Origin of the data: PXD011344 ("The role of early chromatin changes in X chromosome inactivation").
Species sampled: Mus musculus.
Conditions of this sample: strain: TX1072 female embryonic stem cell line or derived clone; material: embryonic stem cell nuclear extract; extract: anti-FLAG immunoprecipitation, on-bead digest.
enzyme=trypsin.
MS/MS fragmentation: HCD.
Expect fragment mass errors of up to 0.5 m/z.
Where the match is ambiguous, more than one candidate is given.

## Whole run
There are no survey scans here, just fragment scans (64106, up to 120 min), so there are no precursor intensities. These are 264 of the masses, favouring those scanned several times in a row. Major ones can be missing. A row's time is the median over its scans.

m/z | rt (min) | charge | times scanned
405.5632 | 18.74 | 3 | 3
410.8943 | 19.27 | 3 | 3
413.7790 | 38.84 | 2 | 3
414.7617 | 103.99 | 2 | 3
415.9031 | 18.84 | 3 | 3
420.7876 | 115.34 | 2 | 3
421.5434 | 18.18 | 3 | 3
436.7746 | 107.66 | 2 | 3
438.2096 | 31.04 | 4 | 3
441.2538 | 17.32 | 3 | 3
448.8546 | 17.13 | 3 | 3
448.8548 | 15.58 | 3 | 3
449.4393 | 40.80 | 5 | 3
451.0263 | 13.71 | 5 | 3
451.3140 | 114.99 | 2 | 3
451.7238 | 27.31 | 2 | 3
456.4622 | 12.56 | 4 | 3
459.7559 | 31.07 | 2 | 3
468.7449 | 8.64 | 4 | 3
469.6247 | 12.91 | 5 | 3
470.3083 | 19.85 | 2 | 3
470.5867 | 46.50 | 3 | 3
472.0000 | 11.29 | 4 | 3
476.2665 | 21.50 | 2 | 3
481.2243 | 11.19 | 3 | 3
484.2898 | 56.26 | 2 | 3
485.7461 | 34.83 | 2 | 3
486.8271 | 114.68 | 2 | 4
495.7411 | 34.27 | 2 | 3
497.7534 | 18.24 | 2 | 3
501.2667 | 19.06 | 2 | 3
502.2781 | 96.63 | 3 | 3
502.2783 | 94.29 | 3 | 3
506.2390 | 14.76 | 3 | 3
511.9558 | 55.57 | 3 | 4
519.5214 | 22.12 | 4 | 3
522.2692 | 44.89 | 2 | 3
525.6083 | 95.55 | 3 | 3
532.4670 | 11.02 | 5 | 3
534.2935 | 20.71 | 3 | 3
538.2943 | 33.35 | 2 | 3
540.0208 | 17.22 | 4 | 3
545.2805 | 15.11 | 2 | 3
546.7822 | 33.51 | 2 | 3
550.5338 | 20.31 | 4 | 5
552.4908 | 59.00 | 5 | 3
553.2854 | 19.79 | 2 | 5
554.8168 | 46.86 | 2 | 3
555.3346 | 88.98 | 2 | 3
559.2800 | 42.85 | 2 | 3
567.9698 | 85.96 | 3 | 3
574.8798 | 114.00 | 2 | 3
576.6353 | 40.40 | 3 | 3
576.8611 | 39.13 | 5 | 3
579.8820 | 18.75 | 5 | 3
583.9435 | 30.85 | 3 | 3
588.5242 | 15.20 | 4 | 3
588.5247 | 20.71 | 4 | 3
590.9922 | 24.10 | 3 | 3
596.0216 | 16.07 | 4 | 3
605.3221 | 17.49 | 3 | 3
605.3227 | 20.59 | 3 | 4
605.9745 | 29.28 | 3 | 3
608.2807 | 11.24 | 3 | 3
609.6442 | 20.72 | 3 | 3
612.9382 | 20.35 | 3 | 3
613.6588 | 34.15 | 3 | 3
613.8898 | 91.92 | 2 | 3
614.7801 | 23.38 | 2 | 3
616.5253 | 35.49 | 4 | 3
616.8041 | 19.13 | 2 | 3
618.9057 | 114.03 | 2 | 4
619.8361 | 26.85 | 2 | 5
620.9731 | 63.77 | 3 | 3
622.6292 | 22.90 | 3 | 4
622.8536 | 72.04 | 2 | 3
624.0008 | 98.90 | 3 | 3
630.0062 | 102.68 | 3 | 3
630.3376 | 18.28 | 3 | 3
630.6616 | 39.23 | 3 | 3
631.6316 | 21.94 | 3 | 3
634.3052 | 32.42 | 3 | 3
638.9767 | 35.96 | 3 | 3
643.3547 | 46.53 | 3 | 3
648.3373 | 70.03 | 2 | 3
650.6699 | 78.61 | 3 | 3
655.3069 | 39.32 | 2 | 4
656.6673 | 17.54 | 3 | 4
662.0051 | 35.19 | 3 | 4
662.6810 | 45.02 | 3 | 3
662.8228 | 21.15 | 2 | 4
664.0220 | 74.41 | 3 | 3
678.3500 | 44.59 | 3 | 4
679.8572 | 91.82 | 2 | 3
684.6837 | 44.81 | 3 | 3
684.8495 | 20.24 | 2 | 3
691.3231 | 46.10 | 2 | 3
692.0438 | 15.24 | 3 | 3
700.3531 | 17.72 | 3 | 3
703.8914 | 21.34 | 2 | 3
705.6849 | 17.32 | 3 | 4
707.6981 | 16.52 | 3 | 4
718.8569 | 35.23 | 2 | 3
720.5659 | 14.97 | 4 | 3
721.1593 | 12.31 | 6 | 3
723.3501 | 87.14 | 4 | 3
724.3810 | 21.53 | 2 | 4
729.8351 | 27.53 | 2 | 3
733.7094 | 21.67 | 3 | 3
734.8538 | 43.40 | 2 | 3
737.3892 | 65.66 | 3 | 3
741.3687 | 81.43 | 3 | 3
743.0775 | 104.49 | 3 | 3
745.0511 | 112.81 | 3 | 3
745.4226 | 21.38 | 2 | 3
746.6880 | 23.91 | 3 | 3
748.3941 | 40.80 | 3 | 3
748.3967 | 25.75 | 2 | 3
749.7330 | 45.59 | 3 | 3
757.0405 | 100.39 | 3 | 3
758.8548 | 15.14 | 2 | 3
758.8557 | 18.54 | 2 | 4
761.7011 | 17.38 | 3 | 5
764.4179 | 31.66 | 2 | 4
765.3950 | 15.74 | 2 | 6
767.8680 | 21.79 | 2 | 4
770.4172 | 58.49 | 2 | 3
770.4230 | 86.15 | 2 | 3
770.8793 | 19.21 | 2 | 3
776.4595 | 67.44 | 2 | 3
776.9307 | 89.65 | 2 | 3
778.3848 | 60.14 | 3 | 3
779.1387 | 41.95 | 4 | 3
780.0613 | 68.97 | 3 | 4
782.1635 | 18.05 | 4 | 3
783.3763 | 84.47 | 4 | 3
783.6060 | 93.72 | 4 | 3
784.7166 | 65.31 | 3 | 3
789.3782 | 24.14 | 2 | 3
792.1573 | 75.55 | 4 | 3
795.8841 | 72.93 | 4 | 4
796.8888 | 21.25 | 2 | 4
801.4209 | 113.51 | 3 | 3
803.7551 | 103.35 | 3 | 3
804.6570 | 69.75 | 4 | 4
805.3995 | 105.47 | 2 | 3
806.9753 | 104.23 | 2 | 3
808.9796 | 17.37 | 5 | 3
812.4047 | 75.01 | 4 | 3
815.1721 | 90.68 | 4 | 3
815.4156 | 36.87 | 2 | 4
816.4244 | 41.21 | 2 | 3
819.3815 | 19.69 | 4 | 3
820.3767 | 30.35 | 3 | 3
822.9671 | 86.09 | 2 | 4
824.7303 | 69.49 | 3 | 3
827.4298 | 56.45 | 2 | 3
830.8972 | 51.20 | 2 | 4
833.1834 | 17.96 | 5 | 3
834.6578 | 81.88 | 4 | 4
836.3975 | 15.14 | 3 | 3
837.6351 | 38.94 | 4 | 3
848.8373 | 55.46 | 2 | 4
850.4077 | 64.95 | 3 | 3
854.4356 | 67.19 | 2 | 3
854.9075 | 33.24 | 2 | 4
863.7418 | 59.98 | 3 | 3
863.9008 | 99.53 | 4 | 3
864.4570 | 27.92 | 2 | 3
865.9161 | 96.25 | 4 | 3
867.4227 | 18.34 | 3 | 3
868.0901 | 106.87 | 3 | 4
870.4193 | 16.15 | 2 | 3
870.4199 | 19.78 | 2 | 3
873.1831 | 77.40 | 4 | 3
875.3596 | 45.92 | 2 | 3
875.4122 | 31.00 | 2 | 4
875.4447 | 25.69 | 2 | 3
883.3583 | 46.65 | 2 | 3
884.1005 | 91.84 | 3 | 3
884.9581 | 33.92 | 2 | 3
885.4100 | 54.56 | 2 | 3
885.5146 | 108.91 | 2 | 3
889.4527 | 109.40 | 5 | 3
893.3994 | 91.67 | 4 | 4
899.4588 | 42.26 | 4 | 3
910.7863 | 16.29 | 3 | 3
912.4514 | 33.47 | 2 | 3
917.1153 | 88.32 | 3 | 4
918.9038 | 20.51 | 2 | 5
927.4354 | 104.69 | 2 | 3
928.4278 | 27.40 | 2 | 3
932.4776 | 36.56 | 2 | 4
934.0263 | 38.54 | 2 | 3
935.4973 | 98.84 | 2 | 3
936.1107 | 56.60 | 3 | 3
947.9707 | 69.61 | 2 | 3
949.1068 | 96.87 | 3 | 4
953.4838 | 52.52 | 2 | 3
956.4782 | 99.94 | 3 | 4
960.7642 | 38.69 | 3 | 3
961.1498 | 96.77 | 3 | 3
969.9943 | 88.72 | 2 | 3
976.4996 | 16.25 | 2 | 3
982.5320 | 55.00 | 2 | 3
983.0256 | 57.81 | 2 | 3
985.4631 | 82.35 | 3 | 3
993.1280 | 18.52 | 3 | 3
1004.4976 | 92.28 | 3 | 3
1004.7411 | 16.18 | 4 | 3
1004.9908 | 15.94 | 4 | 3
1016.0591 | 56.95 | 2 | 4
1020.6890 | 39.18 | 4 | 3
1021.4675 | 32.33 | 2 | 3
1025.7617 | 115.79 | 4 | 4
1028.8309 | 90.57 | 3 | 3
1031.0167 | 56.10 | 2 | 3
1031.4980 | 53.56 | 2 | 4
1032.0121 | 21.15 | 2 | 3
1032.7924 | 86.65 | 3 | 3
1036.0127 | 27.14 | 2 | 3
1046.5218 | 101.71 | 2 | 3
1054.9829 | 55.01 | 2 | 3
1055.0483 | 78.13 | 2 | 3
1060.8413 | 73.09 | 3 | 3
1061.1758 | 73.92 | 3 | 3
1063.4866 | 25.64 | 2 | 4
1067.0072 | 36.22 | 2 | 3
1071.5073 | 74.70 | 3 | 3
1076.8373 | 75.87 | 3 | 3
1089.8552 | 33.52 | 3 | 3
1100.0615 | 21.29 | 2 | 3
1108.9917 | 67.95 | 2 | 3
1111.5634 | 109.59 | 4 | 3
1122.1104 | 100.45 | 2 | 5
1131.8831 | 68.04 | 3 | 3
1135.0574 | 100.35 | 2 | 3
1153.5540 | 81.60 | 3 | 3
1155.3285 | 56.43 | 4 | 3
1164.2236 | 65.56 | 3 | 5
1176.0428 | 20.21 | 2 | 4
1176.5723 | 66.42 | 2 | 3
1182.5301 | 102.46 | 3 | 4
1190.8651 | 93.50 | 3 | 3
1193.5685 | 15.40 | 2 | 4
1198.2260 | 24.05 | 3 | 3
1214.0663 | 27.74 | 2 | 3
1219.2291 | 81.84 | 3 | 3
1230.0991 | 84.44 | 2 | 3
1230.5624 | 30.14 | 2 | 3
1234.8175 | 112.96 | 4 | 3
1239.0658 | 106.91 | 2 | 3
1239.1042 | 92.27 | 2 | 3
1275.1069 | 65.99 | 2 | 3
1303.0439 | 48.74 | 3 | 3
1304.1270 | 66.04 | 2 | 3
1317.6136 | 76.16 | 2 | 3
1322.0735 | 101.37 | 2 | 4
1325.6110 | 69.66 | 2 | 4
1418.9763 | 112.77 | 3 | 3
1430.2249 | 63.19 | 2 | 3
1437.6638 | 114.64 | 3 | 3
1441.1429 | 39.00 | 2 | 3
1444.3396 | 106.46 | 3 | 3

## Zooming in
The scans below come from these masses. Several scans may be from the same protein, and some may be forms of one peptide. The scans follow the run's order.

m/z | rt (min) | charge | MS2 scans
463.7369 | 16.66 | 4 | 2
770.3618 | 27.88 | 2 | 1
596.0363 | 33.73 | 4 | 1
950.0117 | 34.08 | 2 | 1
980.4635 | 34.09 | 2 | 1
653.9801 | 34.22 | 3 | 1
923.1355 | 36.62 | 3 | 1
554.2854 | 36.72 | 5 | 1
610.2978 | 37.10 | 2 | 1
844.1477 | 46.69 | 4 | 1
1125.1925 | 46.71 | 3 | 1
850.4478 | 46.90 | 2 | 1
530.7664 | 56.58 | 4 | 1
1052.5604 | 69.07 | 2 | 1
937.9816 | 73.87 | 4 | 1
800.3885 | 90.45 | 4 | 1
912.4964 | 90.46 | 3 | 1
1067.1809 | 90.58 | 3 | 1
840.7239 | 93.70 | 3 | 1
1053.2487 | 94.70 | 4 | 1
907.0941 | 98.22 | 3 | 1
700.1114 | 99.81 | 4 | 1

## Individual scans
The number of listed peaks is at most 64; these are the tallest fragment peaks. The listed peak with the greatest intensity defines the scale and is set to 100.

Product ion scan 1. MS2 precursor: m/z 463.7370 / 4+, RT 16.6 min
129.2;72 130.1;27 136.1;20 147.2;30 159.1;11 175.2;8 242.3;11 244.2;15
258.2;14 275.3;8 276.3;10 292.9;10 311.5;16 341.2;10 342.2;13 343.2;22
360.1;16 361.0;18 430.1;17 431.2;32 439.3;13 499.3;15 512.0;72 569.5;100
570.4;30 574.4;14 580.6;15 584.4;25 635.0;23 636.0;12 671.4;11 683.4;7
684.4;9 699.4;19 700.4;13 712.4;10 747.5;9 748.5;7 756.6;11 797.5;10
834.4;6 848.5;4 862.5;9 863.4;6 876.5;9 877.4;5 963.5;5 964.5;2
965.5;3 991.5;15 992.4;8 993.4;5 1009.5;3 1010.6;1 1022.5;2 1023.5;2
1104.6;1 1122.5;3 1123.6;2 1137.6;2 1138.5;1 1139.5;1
Assignments: 147.2 [y1], 276.3 [y2], 439.3 [y3], 965.5 [y7], 1022.5 [y8], 512.0 [y8²⁺], 1137.6 [y9], 569.5 [y9²⁺], 699.4 [y11²⁺], 756.6 [y12²⁺], 580.6 [y14³⁺], 242.3 [b2], 341.2 [b3], 584.4 [b5], 292.9 [b5²⁺], 129.2 [y1-H2O], 258.2 [y2-H2O], 747.5 [y12-H2O²⁺], 136.1 [imm Y], 1023.5 [y8 13C], 1138.5 [y9 13C]
Rank 1: LKVNEMDGERLQYEK
Certainty: 0.99

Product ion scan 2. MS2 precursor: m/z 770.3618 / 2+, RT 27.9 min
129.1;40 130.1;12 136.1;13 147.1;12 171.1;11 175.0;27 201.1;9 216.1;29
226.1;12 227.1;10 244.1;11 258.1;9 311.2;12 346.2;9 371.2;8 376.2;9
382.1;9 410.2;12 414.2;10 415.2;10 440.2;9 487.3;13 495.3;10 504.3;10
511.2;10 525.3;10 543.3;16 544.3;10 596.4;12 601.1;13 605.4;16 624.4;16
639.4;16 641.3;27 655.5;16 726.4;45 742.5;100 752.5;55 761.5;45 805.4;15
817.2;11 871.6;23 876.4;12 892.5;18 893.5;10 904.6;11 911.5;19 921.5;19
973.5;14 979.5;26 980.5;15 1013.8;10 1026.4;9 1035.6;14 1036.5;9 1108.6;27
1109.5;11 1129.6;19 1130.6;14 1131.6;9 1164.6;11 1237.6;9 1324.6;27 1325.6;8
Assignments: 175.0 [y1], 504.3 [y4], 605.4 [y5], 805.4 [y7], 892.5 [y8], 979.5 [y9], 1108.6 [y10], 1237.6 [y11], 1324.6 [y12], 216.1 [b2], 487.3 [y4-NH3], 414.2 [b4-H2O], 415.2 [b4-NH3], 761.5 [prec-H2O²⁺], 893.5 [y8 13C], 980.5 [y9 13C], 1109.5 [y10 13C], 1325.6 [y12 13C]
Rank 1: NTSEESSSLTSELR
Certainty: 0.99

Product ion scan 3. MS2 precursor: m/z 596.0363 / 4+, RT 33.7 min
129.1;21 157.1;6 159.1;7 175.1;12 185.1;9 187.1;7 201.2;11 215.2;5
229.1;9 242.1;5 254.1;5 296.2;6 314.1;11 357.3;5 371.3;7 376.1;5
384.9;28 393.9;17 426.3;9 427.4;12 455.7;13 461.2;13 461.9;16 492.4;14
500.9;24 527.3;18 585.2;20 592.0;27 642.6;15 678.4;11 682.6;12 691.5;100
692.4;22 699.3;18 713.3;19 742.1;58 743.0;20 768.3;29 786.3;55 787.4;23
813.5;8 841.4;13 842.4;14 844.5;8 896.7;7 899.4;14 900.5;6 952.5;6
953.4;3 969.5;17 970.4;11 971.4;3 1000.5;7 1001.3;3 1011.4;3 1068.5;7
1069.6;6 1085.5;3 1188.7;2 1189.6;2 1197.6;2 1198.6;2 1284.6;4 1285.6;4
Assignments: 175.1 [y1], 426.3 [y3], 527.3 [y4], 713.3 [y5], 357.3 [y5²⁺], 841.4 [y6], 969.5 [y7], 1068.5 [y8], 1197.6 [y9], 1284.6 [y10], 691.5 [y11²⁺], 461.2 [y11³⁺], 742.1 [y12²⁺], 842.4 [y14²⁺], 254.1 [b2], 229.1 [b4²⁺], 585.2 [b5], 699.3 [b6], 786.3 [b7], 393.9 [b7²⁺], 899.4 [b8], 1000.5 [b9], 500.9 [b9²⁺], 952.5 [y7-NH3], 768.3 [b7-H2O], 129.1 [a1], 642.6 [y10²⁺ or y16³⁺], 159.1 [imm W], 787.4 [b7 13C], 900.5 [b8 13C], 953.4 [y7-NH3 13C], 970.4 [y7 13C], 1001.3 [b9 13C], 1198.6 [y9 13C], 1285.6 [y10 13C]
Rank 1: RPSDENSITPSEVQQWTNHR
Certainty: 0.99

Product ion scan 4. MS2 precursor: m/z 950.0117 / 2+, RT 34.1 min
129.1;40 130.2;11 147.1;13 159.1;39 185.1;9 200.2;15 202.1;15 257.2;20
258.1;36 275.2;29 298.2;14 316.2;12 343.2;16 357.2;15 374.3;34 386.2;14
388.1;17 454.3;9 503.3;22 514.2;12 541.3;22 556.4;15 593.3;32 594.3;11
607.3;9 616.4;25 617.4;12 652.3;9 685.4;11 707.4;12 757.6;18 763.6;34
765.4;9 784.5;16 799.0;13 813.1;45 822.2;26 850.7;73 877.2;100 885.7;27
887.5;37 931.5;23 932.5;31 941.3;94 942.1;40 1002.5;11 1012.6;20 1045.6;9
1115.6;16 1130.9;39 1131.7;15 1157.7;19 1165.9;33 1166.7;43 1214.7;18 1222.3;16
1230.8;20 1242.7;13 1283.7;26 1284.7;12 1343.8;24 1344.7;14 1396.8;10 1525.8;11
Assignments: 147.1 [y1], 275.2 [y2], 374.3 [y3], 503.3 [y4], 616.4 [y5], 887.5 [y7], 1002.5 [y8], 1115.6 [y9], 1214.7 [y10], 1343.8 [y11], 757.6 [y13²⁺], 822.2 [y14²⁺], 850.7 [y15²⁺], 200.2 [b2], 257.2 [b3], 386.2 [b4], 556.4 [b6], 685.4 [b7], 784.5 [b8], 1012.6 [b10], 1283.7 [b12], 1396.8 [b13], 1525.8 [b14], 763.6 [b14²⁺], 877.2 [b16²⁺], 129.1 [y1-H2O], 357.2 [y3-NH3], 813.1 [b15²⁺ or y14-H2O²⁺], 941.3 [prec-H2O²⁺], 617.4 [y5 13C], 1284.7 [b12 13C], 1344.7 [y11 13C]
Rank 1: AKGEGIEVLDRDIEVQK
Certainty: 0.99

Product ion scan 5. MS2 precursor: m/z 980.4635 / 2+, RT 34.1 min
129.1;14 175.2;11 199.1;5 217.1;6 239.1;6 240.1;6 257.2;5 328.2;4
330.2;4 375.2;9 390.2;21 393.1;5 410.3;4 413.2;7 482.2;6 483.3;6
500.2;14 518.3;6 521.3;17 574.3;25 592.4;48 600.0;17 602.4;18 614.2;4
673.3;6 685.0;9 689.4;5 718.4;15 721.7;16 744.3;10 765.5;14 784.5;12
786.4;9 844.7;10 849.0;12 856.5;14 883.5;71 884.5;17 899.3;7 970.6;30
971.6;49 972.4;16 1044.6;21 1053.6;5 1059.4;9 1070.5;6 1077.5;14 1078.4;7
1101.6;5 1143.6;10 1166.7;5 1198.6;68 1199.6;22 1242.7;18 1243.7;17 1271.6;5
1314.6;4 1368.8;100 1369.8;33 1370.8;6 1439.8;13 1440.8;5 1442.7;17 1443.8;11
Assignments: 390.2 [y3], 602.4 [y5], 689.4 [y6], 786.4 [y7], 883.5 [y8], 970.6 [y9], 1101.6 [y10], 1198.6 [y11], 600.0 [y11²⁺], 673.3 [y12²⁺], 1442.7 [y13], 765.5 [y14²⁺], 844.7 [y16²⁺], 330.2 [b4], 518.3 [b6], 1077.5 [b11], 1271.6 [b13], 129.1 [y1-H2O], 413.2 [b5-H2O], 500.2 [b6-H2O], 744.3 [b8-H2O], 1059.4 [b11-H2O], 971.6 [prec-H2O²⁺], 884.5 [y8 13C], 1078.4 [b11 13C], 1199.6 [y11 13C], 1443.8 [y13 13C]
Rank 1: GSQGTSPFPMSPPSPDSRK
Certainty: 0.99

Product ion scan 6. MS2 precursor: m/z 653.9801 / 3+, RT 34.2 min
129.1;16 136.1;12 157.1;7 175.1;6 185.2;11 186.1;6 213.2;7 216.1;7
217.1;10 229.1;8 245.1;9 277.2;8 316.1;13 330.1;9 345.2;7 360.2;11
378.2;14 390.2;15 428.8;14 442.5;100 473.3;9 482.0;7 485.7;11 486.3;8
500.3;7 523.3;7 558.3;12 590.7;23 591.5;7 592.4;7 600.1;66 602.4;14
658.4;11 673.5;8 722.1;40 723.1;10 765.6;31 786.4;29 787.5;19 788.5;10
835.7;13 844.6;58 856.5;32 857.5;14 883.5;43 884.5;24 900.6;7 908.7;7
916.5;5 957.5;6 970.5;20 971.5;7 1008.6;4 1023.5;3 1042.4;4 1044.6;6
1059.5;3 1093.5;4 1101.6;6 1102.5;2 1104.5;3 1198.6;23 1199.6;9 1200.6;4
Same neutral mass as scan 5, at another charge and at about the same time. Recurring here: scan 5's y8, y9, y10, y11, y11²⁺, y12²⁺, y14²⁺ and y16²⁺.
Assignments: 390.2 [y3], 602.4 [y5], 345.2 [y6²⁺], 786.4 [y7], 883.5 [y8], 442.5 [y8²⁺], 970.5 [y9], 485.7 [y9²⁺], 1101.6 [y10], 1198.6 [y11], 600.1 [y11²⁺], 673.5 [y12²⁺], 722.1 [y13²⁺], 765.6 [y14²⁺], 844.6 [y16²⁺], 908.7 [y17²⁺], 330.1 [b4], 216.1 [b5²⁺], 129.1 [y1-H2O], 500.3 [b6-H2O], 1059.5 [b11-H2O], 245.1 [a3], 787.5 [y7 13C], 884.5 [y8 13C], 971.5 [y9 13C], 1102.5 [y10 13C], 1199.6 [y11 13C]
Rank 1: GSQGTSPFPMSPPSPDSRK
Certainty: 0.99

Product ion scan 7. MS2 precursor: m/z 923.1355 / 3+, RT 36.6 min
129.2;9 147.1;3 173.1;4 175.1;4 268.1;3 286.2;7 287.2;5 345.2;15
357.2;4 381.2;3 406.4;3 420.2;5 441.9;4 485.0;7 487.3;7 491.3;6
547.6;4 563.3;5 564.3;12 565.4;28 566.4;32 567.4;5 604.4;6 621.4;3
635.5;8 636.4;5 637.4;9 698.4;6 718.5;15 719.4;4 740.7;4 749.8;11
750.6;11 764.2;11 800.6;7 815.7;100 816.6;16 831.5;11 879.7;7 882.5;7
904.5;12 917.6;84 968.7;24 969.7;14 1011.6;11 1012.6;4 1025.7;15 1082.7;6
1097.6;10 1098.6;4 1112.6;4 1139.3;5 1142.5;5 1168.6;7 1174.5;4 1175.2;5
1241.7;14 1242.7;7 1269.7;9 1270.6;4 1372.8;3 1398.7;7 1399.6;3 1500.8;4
Assignments: 175.1 [y1], 420.2 [y4], 491.3 [y5], 604.4 [y6], 718.5 [y7], 831.5 [y8], 968.7 [y9], 485.0 [y9²⁺], 1097.6 [y10], 1168.6 [y11], 1269.7 [y12], 635.5 [y12²⁺], 1398.7 [y13], 764.2 [y14²⁺], 487.3 [b5], 698.4 [b7], 406.4 [b8²⁺], 882.5 [b9], 441.9 [b9²⁺], 1011.6 [b10], 1112.6 [b11], 1241.7 [b12], 621.4 [b12²⁺], 749.8 [b14²⁺], 800.6 [b15²⁺], 1025.7 [b19²⁺], 1082.7 [b20²⁺], 1139.3 [b21²⁺], 345.2 [y3-H2O], 566.4 [b6-H2O], 129.2 [a1], 917.6 [prec-H2O³⁺], 719.4 [y7 13C], 969.7 [y9 13C], 1012.6 [b10 13C], 1098.6 [y10 13C], 1242.7 [b12 13C], 1270.6 [y12 13C], 1399.6 [y13 13C]
Rank 1: RTASAPNLAETEKETAEHLNLAGTSR
Certainty: 0.99

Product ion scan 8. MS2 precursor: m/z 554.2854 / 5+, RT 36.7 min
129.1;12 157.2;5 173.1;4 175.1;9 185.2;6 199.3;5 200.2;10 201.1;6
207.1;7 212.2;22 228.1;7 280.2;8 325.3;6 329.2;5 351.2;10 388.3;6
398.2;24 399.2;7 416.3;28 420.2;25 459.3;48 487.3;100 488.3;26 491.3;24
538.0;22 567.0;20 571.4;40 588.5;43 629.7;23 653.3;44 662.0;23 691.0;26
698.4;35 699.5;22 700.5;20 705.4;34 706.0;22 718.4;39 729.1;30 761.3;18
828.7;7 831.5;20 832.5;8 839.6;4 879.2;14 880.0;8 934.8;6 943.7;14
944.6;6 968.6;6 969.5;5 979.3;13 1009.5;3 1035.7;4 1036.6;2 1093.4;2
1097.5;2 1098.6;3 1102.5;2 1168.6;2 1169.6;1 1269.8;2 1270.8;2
The same neutral mass as scan 7, at another charge and at about the same time. Recurring here: scan 7's y4, y5, y7, y8, y9, y10, y11 and y12.
Assignments: 175.1 [y1], 420.2 [y4], 491.3 [y5], 718.4 [y7], 831.5 [y8], 968.6 [y9], 1097.5 [y10], 1168.6 [y11], 1269.8 [y12], 828.7 [y15²⁺], 879.2 [y16²⁺], 943.7 [y17²⁺], 629.7 [y17³⁺], 979.3 [y18²⁺], 653.3 [y18³⁺], 1035.7 [y19²⁺], 729.1 [y20³⁺], 761.3 [y21³⁺], 329.2 [b3], 487.3 [b5], 698.4 [b7], 157.2 [y1-H2O], 398.2 [b4-H2O], 129.1 [a1], 388.3 [a4], 459.3 [a5], 416.3 [b4 or y8²⁺], 691.0 [y13-H2O²⁺ or y19³⁺], 488.3 [b5 13C], 832.5 [y8 13C], 1169.6 [y11 13C], 1270.8 [y12 13C]
Rank 1: RTASAPNLAETEKETAEHLNLAGTSR
Certainty: 0.99

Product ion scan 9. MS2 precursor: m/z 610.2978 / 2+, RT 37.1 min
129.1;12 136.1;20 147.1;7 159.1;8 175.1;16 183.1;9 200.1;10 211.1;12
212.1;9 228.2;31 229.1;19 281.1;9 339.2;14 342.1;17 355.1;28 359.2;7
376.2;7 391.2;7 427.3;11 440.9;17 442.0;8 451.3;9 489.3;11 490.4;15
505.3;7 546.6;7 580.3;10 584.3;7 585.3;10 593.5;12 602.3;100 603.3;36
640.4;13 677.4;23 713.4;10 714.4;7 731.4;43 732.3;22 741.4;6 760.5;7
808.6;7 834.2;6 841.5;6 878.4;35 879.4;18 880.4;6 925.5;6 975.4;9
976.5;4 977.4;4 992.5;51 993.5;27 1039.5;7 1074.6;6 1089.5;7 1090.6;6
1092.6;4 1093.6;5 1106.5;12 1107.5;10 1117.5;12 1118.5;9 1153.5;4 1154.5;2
Assignments: 175.1 [y1], 391.2 [y3], 505.3 [y4], 602.3 [y5], 731.4 [y6], 878.4 [y7], 992.5 [y8], 1106.5 [y9], 228.2 [b2], 342.1 [b3], 489.3 [b4], 584.3 [y5-H2O], 585.3 [y5-NH3], 713.4 [y6-H2O], 975.4 [y8-NH3], 1089.5 [y9-NH3], 211.1 [b2-NH3], 200.1 [a2], 603.3 [y5 13C], 732.3 [y6 13C], 879.4 [y7 13C], 976.5 [y8-NH3 13C], 993.5 [y8 13C], 1090.6 [y9-NH3 13C], 1107.5 [y9 13C]
Rank 1: INNFEPNCLR
Certainty: 0.99

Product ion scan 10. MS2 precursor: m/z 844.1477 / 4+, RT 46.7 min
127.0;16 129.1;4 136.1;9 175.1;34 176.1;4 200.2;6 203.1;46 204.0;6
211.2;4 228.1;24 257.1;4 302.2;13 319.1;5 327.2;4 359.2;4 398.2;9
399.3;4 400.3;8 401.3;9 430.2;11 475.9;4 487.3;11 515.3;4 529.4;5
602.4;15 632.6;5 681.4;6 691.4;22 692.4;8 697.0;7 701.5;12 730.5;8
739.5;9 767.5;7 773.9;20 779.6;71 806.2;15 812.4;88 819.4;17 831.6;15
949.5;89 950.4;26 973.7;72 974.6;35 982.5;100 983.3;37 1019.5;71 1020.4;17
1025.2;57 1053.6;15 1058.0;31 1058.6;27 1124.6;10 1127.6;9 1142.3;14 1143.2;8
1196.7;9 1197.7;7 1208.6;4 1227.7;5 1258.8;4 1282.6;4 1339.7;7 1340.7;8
Assignments: 400.3 [y3], 487.3 [y4], 691.4 [y6], 819.4 [y7], 982.5 [y8], 1053.6 [y9], 1124.6 [y10], 1282.6 [y12], 1339.7 [y13], 973.7 [y19²⁺], 1142.3 [y22²⁺], 1025.2 [y29³⁺], 1058.0 [y30³⁺], 203.1 [b2], 302.2 [b3], 430.2 [b4], 529.4 [b5], 949.5 [b18²⁺], 1196.7 [b24²⁺], 175.1 [y1 or a2], 136.1 [imm Y], 692.4 [y6 13C], 1340.7 [y13 13C]
Rank 1: AMVQVSDQTMHSIPTSPSHGSAAAYQGFSPQR
Certainty: 0.99

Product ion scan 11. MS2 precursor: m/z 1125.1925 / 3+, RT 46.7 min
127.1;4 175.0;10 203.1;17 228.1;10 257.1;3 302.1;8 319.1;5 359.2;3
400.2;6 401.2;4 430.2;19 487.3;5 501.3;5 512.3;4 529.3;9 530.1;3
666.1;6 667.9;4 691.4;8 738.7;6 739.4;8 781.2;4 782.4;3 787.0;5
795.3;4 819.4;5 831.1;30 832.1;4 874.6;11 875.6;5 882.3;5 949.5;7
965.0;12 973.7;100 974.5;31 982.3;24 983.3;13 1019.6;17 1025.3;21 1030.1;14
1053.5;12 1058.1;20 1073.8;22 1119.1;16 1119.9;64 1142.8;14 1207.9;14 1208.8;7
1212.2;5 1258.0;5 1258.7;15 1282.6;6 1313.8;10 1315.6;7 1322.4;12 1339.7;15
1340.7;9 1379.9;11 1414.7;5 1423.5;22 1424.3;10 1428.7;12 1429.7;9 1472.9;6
Same neutral mass as scan 10, at another charge and at about the same time. The peaks in common include scan 10's y4, y6, y7, y9, y12, y13, y19²⁺ and y30³⁺.
Assignments: 175.0 [y1], 400.2 [y3], 487.3 [y4], 691.4 [y6], 819.4 [y7], 1053.5 [y9], 1282.6 [y12], 1339.7 [y13], 782.4 [y15²⁺], 831.1 [y16²⁺], 874.6 [y17²⁺], 973.7 [y19²⁺], 1030.1 [y20²⁺], 1073.8 [y21²⁺], 1207.9 [y23²⁺], 1258.0 [y24²⁺], 1322.4 [y25²⁺], 1379.9 [y26²⁺], 1423.5 [y27²⁺], 1472.9 [y28²⁺], 1058.1 [y30³⁺], 203.1 [b2], 302.1 [b3], 430.2 [b4], 529.3 [b5], 1315.6 [b12], 1428.7 [b13], 512.3 [b5-NH3], 501.3 [a5], 982.3 [y28³⁺ or y8], 1119.1 [prec-H2O³⁺], 530.1 [b5 13C], 1340.7 [y13 13C], 1429.7 [b13 13C]
Rank 1: AMVQVSDQTMHSIPTSPSHGSAAAYQGFSPQR
Certainty: 0.99

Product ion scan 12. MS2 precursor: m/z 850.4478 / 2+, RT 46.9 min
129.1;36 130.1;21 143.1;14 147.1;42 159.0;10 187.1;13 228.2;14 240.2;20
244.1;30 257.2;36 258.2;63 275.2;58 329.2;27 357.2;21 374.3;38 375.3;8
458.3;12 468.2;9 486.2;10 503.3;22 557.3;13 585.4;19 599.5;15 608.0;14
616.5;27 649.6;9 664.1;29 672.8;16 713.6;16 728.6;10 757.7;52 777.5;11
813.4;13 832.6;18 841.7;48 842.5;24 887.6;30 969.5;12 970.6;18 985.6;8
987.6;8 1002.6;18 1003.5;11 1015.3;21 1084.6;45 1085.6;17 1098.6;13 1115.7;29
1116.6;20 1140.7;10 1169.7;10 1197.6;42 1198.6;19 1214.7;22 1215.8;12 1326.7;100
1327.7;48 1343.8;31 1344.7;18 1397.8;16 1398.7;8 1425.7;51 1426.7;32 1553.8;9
Relative to scan 4, the neutral mass is about 199.13 Da lighter. The peaks in common include that scan's y4, y5, y7, y8, y9, y10, y11 and y13²⁺. Moved by the same mass: that scan's b4 to 187.1 (b2 here), b6 to 357.2 (b4 here), b7 to 486.2 (b5 here), b8 to 585.4 (b6 here), b10 to 813.4 (b8 here).
Assignments: 147.1 [y1], 275.2 [y2], 374.3 [y3], 503.3 [y4], 616.5 [y5], 887.6 [y7], 1002.6 [y8], 1115.7 [y9], 1214.7 [y10], 608.0 [y10²⁺], 1343.8 [y11], 757.7 [y13²⁺], 187.1 [b2], 244.1 [b3], 357.2 [b4], 486.2 [b5], 585.4 [b6], 813.4 [b8], 969.5 [b9], 1084.6 [b10], 1197.6 [b11], 1326.7 [b12], 1425.7 [b13], 1553.8 [b14], 777.5 [b14²⁺], 129.1 [y1-H2O], 257.2 [y2-H2O], 258.2 [y2-NH3], 985.6 [y8-NH3], 1098.6 [y9-NH3], 468.2 [b5-H2O], 159.0 [a2], 329.2 [a4], 458.3 [a5], 557.3 [a6], 1169.7 [a11], 1397.8 [a13], 713.6 [b13²⁺ or y6-H2O], 841.7 [prec-H2O²⁺], 375.3 [y3 13C], 1003.5 [y8 13C], 1085.6 [b10 13C], 1116.6 [y9 13C], 1198.6 [b11 13C], 1215.8 [y10 13C], 1327.7 [b12 13C], 1344.7 [y11 13C], 1426.7 [b13 13C]
Rank 1: GEGIEVLDRDIEVQK
Certainty: 0.99

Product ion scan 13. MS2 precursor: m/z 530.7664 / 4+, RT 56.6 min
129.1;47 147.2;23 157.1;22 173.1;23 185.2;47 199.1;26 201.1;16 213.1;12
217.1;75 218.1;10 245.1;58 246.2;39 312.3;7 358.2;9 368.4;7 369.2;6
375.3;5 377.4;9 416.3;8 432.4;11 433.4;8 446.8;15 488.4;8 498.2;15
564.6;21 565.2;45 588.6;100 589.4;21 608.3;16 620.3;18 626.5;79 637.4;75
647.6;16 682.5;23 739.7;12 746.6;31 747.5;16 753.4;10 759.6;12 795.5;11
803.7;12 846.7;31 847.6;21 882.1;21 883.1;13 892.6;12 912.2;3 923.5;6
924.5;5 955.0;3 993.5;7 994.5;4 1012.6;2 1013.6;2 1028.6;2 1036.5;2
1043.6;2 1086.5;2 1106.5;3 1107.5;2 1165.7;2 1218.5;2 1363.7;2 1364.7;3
Assignments: 147.2 [y1], 375.3 [y3], 368.4 [y6²⁺], 993.5 [y8], 1106.5 [y9], 1363.7 [y11], 682.5 [y11²⁺], 746.6 [y12²⁺], 846.7 [y14²⁺], 882.1 [y15²⁺], 588.6 [y15³⁺], 626.5 [y16³⁺], 245.1 [b2], 358.2 [b3], 564.6 [b10²⁺], 129.1 [y1-H2O], 217.1 [a2], 498.2 [b5-H2O or y12³⁺], 994.5 [y8 13C]
Rank 1: DELASLKEQLEEKECEVK
Certainty: 0.99

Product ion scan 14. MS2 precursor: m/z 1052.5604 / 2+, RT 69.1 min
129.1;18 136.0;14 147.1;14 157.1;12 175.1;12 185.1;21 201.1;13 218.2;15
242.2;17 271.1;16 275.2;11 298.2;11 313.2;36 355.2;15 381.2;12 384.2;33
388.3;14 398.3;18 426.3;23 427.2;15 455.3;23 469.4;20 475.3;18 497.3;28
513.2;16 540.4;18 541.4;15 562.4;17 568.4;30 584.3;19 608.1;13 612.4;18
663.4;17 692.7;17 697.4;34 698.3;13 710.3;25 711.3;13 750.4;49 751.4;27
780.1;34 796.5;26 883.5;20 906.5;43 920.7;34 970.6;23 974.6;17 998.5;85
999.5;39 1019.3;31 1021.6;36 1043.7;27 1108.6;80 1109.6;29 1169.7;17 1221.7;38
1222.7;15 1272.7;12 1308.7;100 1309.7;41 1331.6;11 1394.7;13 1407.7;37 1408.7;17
Assignments: 147.1 [y1], 275.2 [y2], 388.3 [y3], 475.3 [y4], 562.4 [y5], 663.4 [y6], 750.4 [y7], 906.5 [y9], 1021.6 [y10], 1108.6 [y11], 1221.7 [y12], 1308.7 [y13], 1407.7 [y14], 185.1 [b2], 298.2 [b3], 355.2 [b4], 426.3 [b5], 497.3 [b6], 568.4 [b7], 697.4 [b8], 796.5 [b9], 883.5 [b10], 129.1 [y1-H2O], 157.1 [a2], 398.3 [a5], 469.4 [a6], 540.4 [a7], 1043.7 [prec-H2O²⁺], 698.3 [b8 13C], 751.4 [y7 13C], 1109.6 [y11 13C], 1222.7 [y12 13C], 1309.7 [y13 13C], 1408.7 [y14 13C]
Rank 1: AILGAAAEVSLSDGVSTSSLQK
Certainty: 0.99

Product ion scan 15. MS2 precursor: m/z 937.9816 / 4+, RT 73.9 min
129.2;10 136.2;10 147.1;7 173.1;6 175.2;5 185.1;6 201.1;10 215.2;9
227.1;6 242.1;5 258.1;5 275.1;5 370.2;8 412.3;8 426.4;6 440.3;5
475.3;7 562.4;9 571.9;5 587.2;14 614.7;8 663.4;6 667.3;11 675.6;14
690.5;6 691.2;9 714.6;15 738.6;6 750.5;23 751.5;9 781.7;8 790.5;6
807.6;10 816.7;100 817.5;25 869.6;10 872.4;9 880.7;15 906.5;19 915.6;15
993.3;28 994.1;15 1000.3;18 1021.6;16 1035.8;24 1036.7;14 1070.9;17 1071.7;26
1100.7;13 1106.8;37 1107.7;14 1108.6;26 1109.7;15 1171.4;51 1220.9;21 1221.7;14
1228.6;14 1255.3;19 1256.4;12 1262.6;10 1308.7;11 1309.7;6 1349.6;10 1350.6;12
Assignments: 147.1 [y1], 275.1 [y2], 475.3 [y4], 562.4 [y5], 663.4 [y6], 750.5 [y7], 906.5 [y9], 1021.6 [y10], 1108.6 [y11], 1221.7 [y12], 1308.7 [y13], 440.3 [b4], 667.3 [b19³⁺], 1035.8 [b20²⁺], 714.6 [b21³⁺], 1106.8 [b22²⁺], 1171.4 [b23²⁺], 1220.9 [b24²⁺], 129.2 [y1-H2O], 258.1 [y2-NH3], 370.2 [y3-H2O], 1255.3 [b25-H2O²⁺], 412.3 [a4], 1000.3 [b19²⁺ or b30³⁺], 751.5 [y7 13C], 1109.7 [y11 13C]
Rank 1: LPTKPETSFEEGDGRAILGAAAEVSLSDGVSTSSLQK via the M+1 peak
Certainty: 0.98

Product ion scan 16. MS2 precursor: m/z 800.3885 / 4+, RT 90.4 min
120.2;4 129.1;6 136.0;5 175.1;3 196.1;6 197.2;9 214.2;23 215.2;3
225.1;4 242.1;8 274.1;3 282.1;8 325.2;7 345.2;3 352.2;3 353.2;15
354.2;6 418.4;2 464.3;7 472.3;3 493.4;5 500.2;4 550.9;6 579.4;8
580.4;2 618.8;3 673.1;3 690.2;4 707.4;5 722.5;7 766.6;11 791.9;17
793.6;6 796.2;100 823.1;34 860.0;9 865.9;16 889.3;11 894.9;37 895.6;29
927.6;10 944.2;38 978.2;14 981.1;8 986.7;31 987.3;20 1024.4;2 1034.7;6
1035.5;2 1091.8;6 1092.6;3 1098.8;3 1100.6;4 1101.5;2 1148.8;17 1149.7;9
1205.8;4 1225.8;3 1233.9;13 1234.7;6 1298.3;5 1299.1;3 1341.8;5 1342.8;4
Assignments: 175.1 [y1], 464.3 [y4], 579.4 [y5], 707.4 [y6], 493.4 [y8²⁺], 1100.6 [y9], 550.9 [y9²⁺], 793.6 [y13²⁺], 927.6 [y15²⁺], 978.2 [y16²⁺], 1034.7 [y17²⁺], 1091.8 [y18²⁺], 1148.8 [y19²⁺], 1233.9 [y21²⁺], 823.1 [y21³⁺], 1298.3 [y22²⁺], 865.9 [y22³⁺], 1341.8 [y23²⁺], 894.9 [y23³⁺], 944.2 [y24³⁺], 986.7 [y26³⁺], 242.1 [b2], 860.0 [y22-H2O³⁺], 225.1 [b2-NH3], 282.1 [b3-NH3], 352.2 [b4-H2O], 353.2 [b4-NH3], 214.2 [a2], 796.2 [prec-H2O⁴⁺], 120.2 [imm F], 580.4 [y5 13C], 1101.5 [y9 13C]
Rank 1: QIGAFSEGINNLTHMLKEDDMFKDFAAR
Certainty: 0.99

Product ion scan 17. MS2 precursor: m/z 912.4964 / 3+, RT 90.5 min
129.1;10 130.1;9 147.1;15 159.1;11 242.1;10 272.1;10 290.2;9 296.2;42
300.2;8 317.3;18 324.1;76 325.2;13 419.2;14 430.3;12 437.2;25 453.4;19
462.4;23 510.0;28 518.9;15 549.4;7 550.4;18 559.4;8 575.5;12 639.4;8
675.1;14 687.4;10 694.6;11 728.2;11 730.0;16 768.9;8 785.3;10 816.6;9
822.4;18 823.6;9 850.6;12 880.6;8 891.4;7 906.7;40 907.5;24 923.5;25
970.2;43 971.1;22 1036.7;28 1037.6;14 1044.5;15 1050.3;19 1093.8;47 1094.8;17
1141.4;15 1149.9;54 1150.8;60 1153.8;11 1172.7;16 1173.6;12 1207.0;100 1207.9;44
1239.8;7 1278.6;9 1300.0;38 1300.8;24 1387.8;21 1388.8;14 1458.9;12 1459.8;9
Assignments: 147.1 [y1], 317.3 [y3], 430.3 [y4], 559.4 [y5], 687.4 [y6], 816.6 [y7], 1044.5 [y9], 1172.7 [y10], 1387.8 [y12], 694.6 [y12²⁺], 1458.9 [y13], 730.0 [y13²⁺], 850.6 [y15²⁺], 1050.3 [y19²⁺], 1093.8 [y20²⁺], 1149.9 [y21²⁺], 1207.0 [y22²⁺], 1300.0 [y23²⁺], 324.1 [b2], 437.2 [b3], 550.4 [b4], 822.4 [b7], 923.5 [b8], 462.4 [b8²⁺], 1036.7 [b9], 518.9 [b9²⁺], 575.5 [b10²⁺], 639.4 [b11²⁺], 675.1 [b12²⁺], 1153.8 [b20²⁺], 129.1 [y1-H2O], 242.1 [y2-H2O], 300.2 [y3-NH3], 1141.4 [y21-H2O²⁺], 419.2 [b3-H2O], 296.2 [a2], 906.7 [prec-H2O³⁺], 159.1 [imm W], 823.6 [b7 13C], 1037.6 [b9 13C], 1173.6 [y10 13C], 1388.8 [y12 13C], 1459.8 [y13 13C]
Rank 1: HWIISGQTLLQASQQDLEKELGIK
Certainty: 0.99

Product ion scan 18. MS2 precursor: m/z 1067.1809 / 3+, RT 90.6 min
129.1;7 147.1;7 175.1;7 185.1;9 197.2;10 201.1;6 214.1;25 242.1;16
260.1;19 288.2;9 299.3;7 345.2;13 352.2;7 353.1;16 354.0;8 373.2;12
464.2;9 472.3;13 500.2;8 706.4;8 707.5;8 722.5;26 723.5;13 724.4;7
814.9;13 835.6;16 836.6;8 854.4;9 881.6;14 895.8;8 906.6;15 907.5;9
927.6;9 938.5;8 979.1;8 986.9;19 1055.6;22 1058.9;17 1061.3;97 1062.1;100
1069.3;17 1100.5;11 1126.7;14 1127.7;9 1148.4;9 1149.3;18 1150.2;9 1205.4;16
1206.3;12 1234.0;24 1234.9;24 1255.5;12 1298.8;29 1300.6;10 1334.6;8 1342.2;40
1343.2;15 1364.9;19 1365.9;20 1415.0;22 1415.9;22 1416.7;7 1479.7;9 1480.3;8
Assignments: 175.1 [y1], 464.2 [y4], 707.5 [y6], 854.4 [y7], 1100.5 [y9], 927.6 [y15²⁺], 1149.3 [y19²⁺], 1205.4 [y20²⁺], 1234.0 [y21²⁺], 1298.8 [y22²⁺], 1342.2 [y23²⁺], 1415.9 [y24²⁺], 1479.7 [y26²⁺], 986.9 [y26³⁺], 242.1 [b2], 352.2 [b4-H2O], 353.1 [b4-NH3], 500.2 [b5-NH3], 214.1 [a2], 1061.3 [prec-H2O³⁺]
Rank 1: QIGAFSEGIN[Deamidated]NLTHMLKEDDMFKDFAAR
Certainty: 0.45
Other candidates: QIGAFSEGINN[Deamidated]LTHMLKEDDMFKDFAAR, probability 0.40
Too few site-determining ions to place the modification firmly.

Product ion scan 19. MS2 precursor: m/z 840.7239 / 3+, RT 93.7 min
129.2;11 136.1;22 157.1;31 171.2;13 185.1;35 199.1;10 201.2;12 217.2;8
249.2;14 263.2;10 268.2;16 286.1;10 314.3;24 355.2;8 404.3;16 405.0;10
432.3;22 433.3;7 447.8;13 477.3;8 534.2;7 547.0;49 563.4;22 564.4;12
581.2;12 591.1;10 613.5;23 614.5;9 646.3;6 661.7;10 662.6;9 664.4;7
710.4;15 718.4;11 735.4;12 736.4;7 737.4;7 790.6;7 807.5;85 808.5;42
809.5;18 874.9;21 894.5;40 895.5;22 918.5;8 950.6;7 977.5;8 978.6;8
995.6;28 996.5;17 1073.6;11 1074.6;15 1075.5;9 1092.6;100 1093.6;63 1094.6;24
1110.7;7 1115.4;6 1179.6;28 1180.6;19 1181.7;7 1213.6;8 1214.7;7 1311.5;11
Assignments: 432.3 [y4], 563.4 [y5], 710.4 [y6], 807.5 [y7], 404.3 [y7²⁺], 894.5 [y8], 447.8 [y8²⁺], 1092.6 [y10], 547.0 [y10²⁺], 1179.6 [y11], 185.1 [b2], 314.3 [b3], 477.3 [b4], 735.4 [b7], 1110.7 [b10], 1213.6 [b11], 1073.6 [b20²⁺], 790.6 [y7-NH3], 1074.6 [y10-H2O], 718.4 [b7-NH3], 286.1 [a3], 157.1 [a2 or y1-H2O], 995.6 [y9 or b9], 136.1 [imm Y], 433.3 [y4 13C], 736.4 [b7 13C], 808.5 [y7 13C], 895.5 [y8 13C], 1093.6 [y10 13C], 1180.6 [y11 13C], 1214.7 [b11 13C]
Rank 1: ALEYSNGIFDCQSPTSPFMGSLR
Certainty: 0.99

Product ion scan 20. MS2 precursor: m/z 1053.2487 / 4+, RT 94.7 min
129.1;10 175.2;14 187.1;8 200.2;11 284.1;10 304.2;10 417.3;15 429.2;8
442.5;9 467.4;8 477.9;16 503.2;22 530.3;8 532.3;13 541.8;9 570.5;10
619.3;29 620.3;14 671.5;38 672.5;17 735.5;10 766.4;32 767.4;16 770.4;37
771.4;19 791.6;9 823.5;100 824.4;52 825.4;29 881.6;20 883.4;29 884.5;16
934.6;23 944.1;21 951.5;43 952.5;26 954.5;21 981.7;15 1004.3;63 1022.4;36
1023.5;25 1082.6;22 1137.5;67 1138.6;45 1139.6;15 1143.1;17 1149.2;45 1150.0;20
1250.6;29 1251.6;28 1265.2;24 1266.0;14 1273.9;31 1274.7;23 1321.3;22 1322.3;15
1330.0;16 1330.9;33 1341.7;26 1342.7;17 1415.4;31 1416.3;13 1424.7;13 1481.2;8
Assignments: 175.2 [y1], 304.2 [y2], 417.3 [y3], 532.3 [y4], 619.3 [y5], 766.4 [y6], 823.5 [y7], 951.5 [y8], 1022.4 [y9], 1137.5 [y10], 1250.6 [y11], 503.2 [b4], 671.5 [b6], 770.4 [b7], 883.4 [b8], 442.5 [b8²⁺], 954.5 [b9], 477.9 [b9²⁺], 1082.6 [b10], 541.8 [b10²⁺], 570.5 [b11²⁺], 735.5 [b14²⁺], 1143.1 [b21²⁺], 1273.9 [b24²⁺], 1330.0 [b25²⁺], 1481.2 [b28²⁺], 1149.2 [b33³⁺], 1321.3 [b25-H2O²⁺], 620.3 [y5 13C], 672.5 [b6 13C], 767.4 [y6 13C], 771.4 [b7 13C], 824.4 [y7 13C], 884.5 [b8 13C], 952.5 [y8 13C], 1023.5 [y9 13C], 1138.6 [y10 13C], 1251.6 [y11 13C]
Rank 1: KMQDPAVLAQGQDSECEGLFHSSSISTLLDAQGFSDLER
Certainty: 0.99

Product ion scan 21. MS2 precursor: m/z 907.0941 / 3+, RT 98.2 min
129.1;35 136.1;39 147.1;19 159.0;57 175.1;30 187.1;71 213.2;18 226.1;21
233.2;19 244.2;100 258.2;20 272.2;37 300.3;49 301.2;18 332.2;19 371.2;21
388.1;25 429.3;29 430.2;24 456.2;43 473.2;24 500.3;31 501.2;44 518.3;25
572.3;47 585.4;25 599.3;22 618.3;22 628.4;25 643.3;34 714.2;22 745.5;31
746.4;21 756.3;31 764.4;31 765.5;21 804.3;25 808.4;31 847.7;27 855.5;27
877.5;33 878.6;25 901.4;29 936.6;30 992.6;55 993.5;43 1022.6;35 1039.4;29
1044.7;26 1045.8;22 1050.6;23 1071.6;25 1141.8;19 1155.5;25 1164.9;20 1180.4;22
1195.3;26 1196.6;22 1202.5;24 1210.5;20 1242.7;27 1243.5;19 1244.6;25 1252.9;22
Assignments: 147.1 [y1], 244.2 [y2], 456.2 [y4], 585.4 [y5], 714.2 [y6], 877.5 [y7], 992.6 [y8], 1155.5 [y9], 1242.7 [y10], 187.1 [b2], 300.3 [b3], 518.3 [b5], 1044.7 [b11], 129.1 [y1-H2O], 429.3 [b4-H2O], 500.3 [b5-H2O], 159.0 [a2], 272.2 [a3], 136.1 [imm Y], 993.5 [y8 13C]
Rank 1: SVLFAVGSALVNCTNSYDYEEPDPK via the M+1 peak
Certainty: 0.98

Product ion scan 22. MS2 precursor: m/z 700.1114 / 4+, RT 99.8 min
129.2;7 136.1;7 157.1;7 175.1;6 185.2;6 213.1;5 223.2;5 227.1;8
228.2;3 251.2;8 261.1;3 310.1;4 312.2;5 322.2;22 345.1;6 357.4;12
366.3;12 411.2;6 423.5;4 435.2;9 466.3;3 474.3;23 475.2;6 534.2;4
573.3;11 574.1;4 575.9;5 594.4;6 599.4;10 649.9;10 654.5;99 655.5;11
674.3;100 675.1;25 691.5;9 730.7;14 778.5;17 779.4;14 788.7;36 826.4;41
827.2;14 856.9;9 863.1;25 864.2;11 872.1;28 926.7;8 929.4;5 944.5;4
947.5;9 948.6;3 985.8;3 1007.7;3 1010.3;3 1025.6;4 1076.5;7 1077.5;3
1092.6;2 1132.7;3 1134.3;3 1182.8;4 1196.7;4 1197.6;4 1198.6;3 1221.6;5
Assignments: 175.1 [y1], 345.1 [y3], 474.3 [y4], 366.3 [y6²⁺], 947.5 [y8], 1076.5 [y9], 674.3 [y17³⁺], 1132.7 [y19²⁺], 788.7 [y20³⁺], 826.4 [y21³⁺], 872.1 [y22³⁺], 185.2 [b2], 322.2 [b3], 435.2 [b4], 534.2 [b5], 778.5 [b7], 730.7 [b13²⁺], 475.2 [y4 13C], 948.6 [y8 13C], 1077.5 [y9 13C]
Rank 1: ALHLVEDLRGLLEMMETDEKEGLR
Certainty: 0.99

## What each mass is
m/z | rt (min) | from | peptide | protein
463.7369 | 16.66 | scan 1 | LKVNEMDGERLQYEK | Ppfibp1
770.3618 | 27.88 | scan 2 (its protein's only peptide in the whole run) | NTSEESSSLTSELR | Baz2b (rests on one peptide)
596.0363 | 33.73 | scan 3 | RPSDENSITPSEVQQWTNHR | Ppfibp1
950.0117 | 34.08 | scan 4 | AKGEGIEVLDRDIEVQK | Ppfibp1
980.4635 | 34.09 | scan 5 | GSQGTSPFPMSPPSPDSRK | Ppfibp1
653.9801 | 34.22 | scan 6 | GSQGTSPFPMSPPSPDSRK | Ppfibp1
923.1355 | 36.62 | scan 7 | RTASAPNLAETEKETAEHLNLAGTSR | Ppfibp1
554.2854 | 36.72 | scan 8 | RTASAPNLAETEKETAEHLNLAGTSR | Ppfibp1
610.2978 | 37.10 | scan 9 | INNFEPNCLR | Ppfibp1
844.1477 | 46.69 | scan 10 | AMVQVSDQTMHSIPTSPSHGSAAAYQGFSPQR | Plekha5
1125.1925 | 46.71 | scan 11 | AMVQVSDQTMHSIPTSPSHGSAAAYQGFSPQR | Plekha5
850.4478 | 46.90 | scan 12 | GEGIEVLDRDIEVQK | Ppfibp1
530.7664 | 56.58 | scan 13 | DELASLKEQLEEKECEVK | Ppfibp1
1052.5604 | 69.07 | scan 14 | AILGAAAEVSLSDGVSTSSLQK | Ppfibp1
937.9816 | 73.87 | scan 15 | LPTKPETSFEEGDGRAILGAAAEVSLSDGVSTSSLQK via the M+1 peak | Ppfibp1
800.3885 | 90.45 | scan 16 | QIGAFSEGINNLTHMLKEDDMFKDFAAR | Ppfibp1
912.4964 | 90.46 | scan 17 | HWIISGQTLLQASQQDLEKELGIK | Ppfibp1
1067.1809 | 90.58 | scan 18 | QIGAFSEGIN[Deamidated]NLTHMLKEDDMFKDFAAR (site uncertain) | Ppfibp1
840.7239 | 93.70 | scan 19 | ALEYSNGIFDCQSPTSPFMGSLR | Ppfibp1
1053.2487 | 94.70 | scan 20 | KMQDPAVLAQGQDSECEGLFHSSSISTLLDAQGFSDLER | Ppfibp1
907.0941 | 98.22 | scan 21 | SVLFAVGSALVNCTNSYDYEEPDPK via the M+1 peak | Unc45a
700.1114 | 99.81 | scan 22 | ALHLVEDLRGLLEMMETDEKEGLR | Ppfibp1

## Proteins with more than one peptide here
- Scans 1, 3, 4, 5, 6, 7, 8, 9, 12, 13, 14, 15, 16, 17, 18, 19, 20 and 22: 15 peptides of Liprin-beta-1 (Ppfibp1, Q8C8U0). These scans cover residues 25-71, 212-226, 233-250, 260-276, 307-345, 396-432, 497-522, 525-543, 629-652, 740-749, 751-770 and 929-956 of its 969 residues.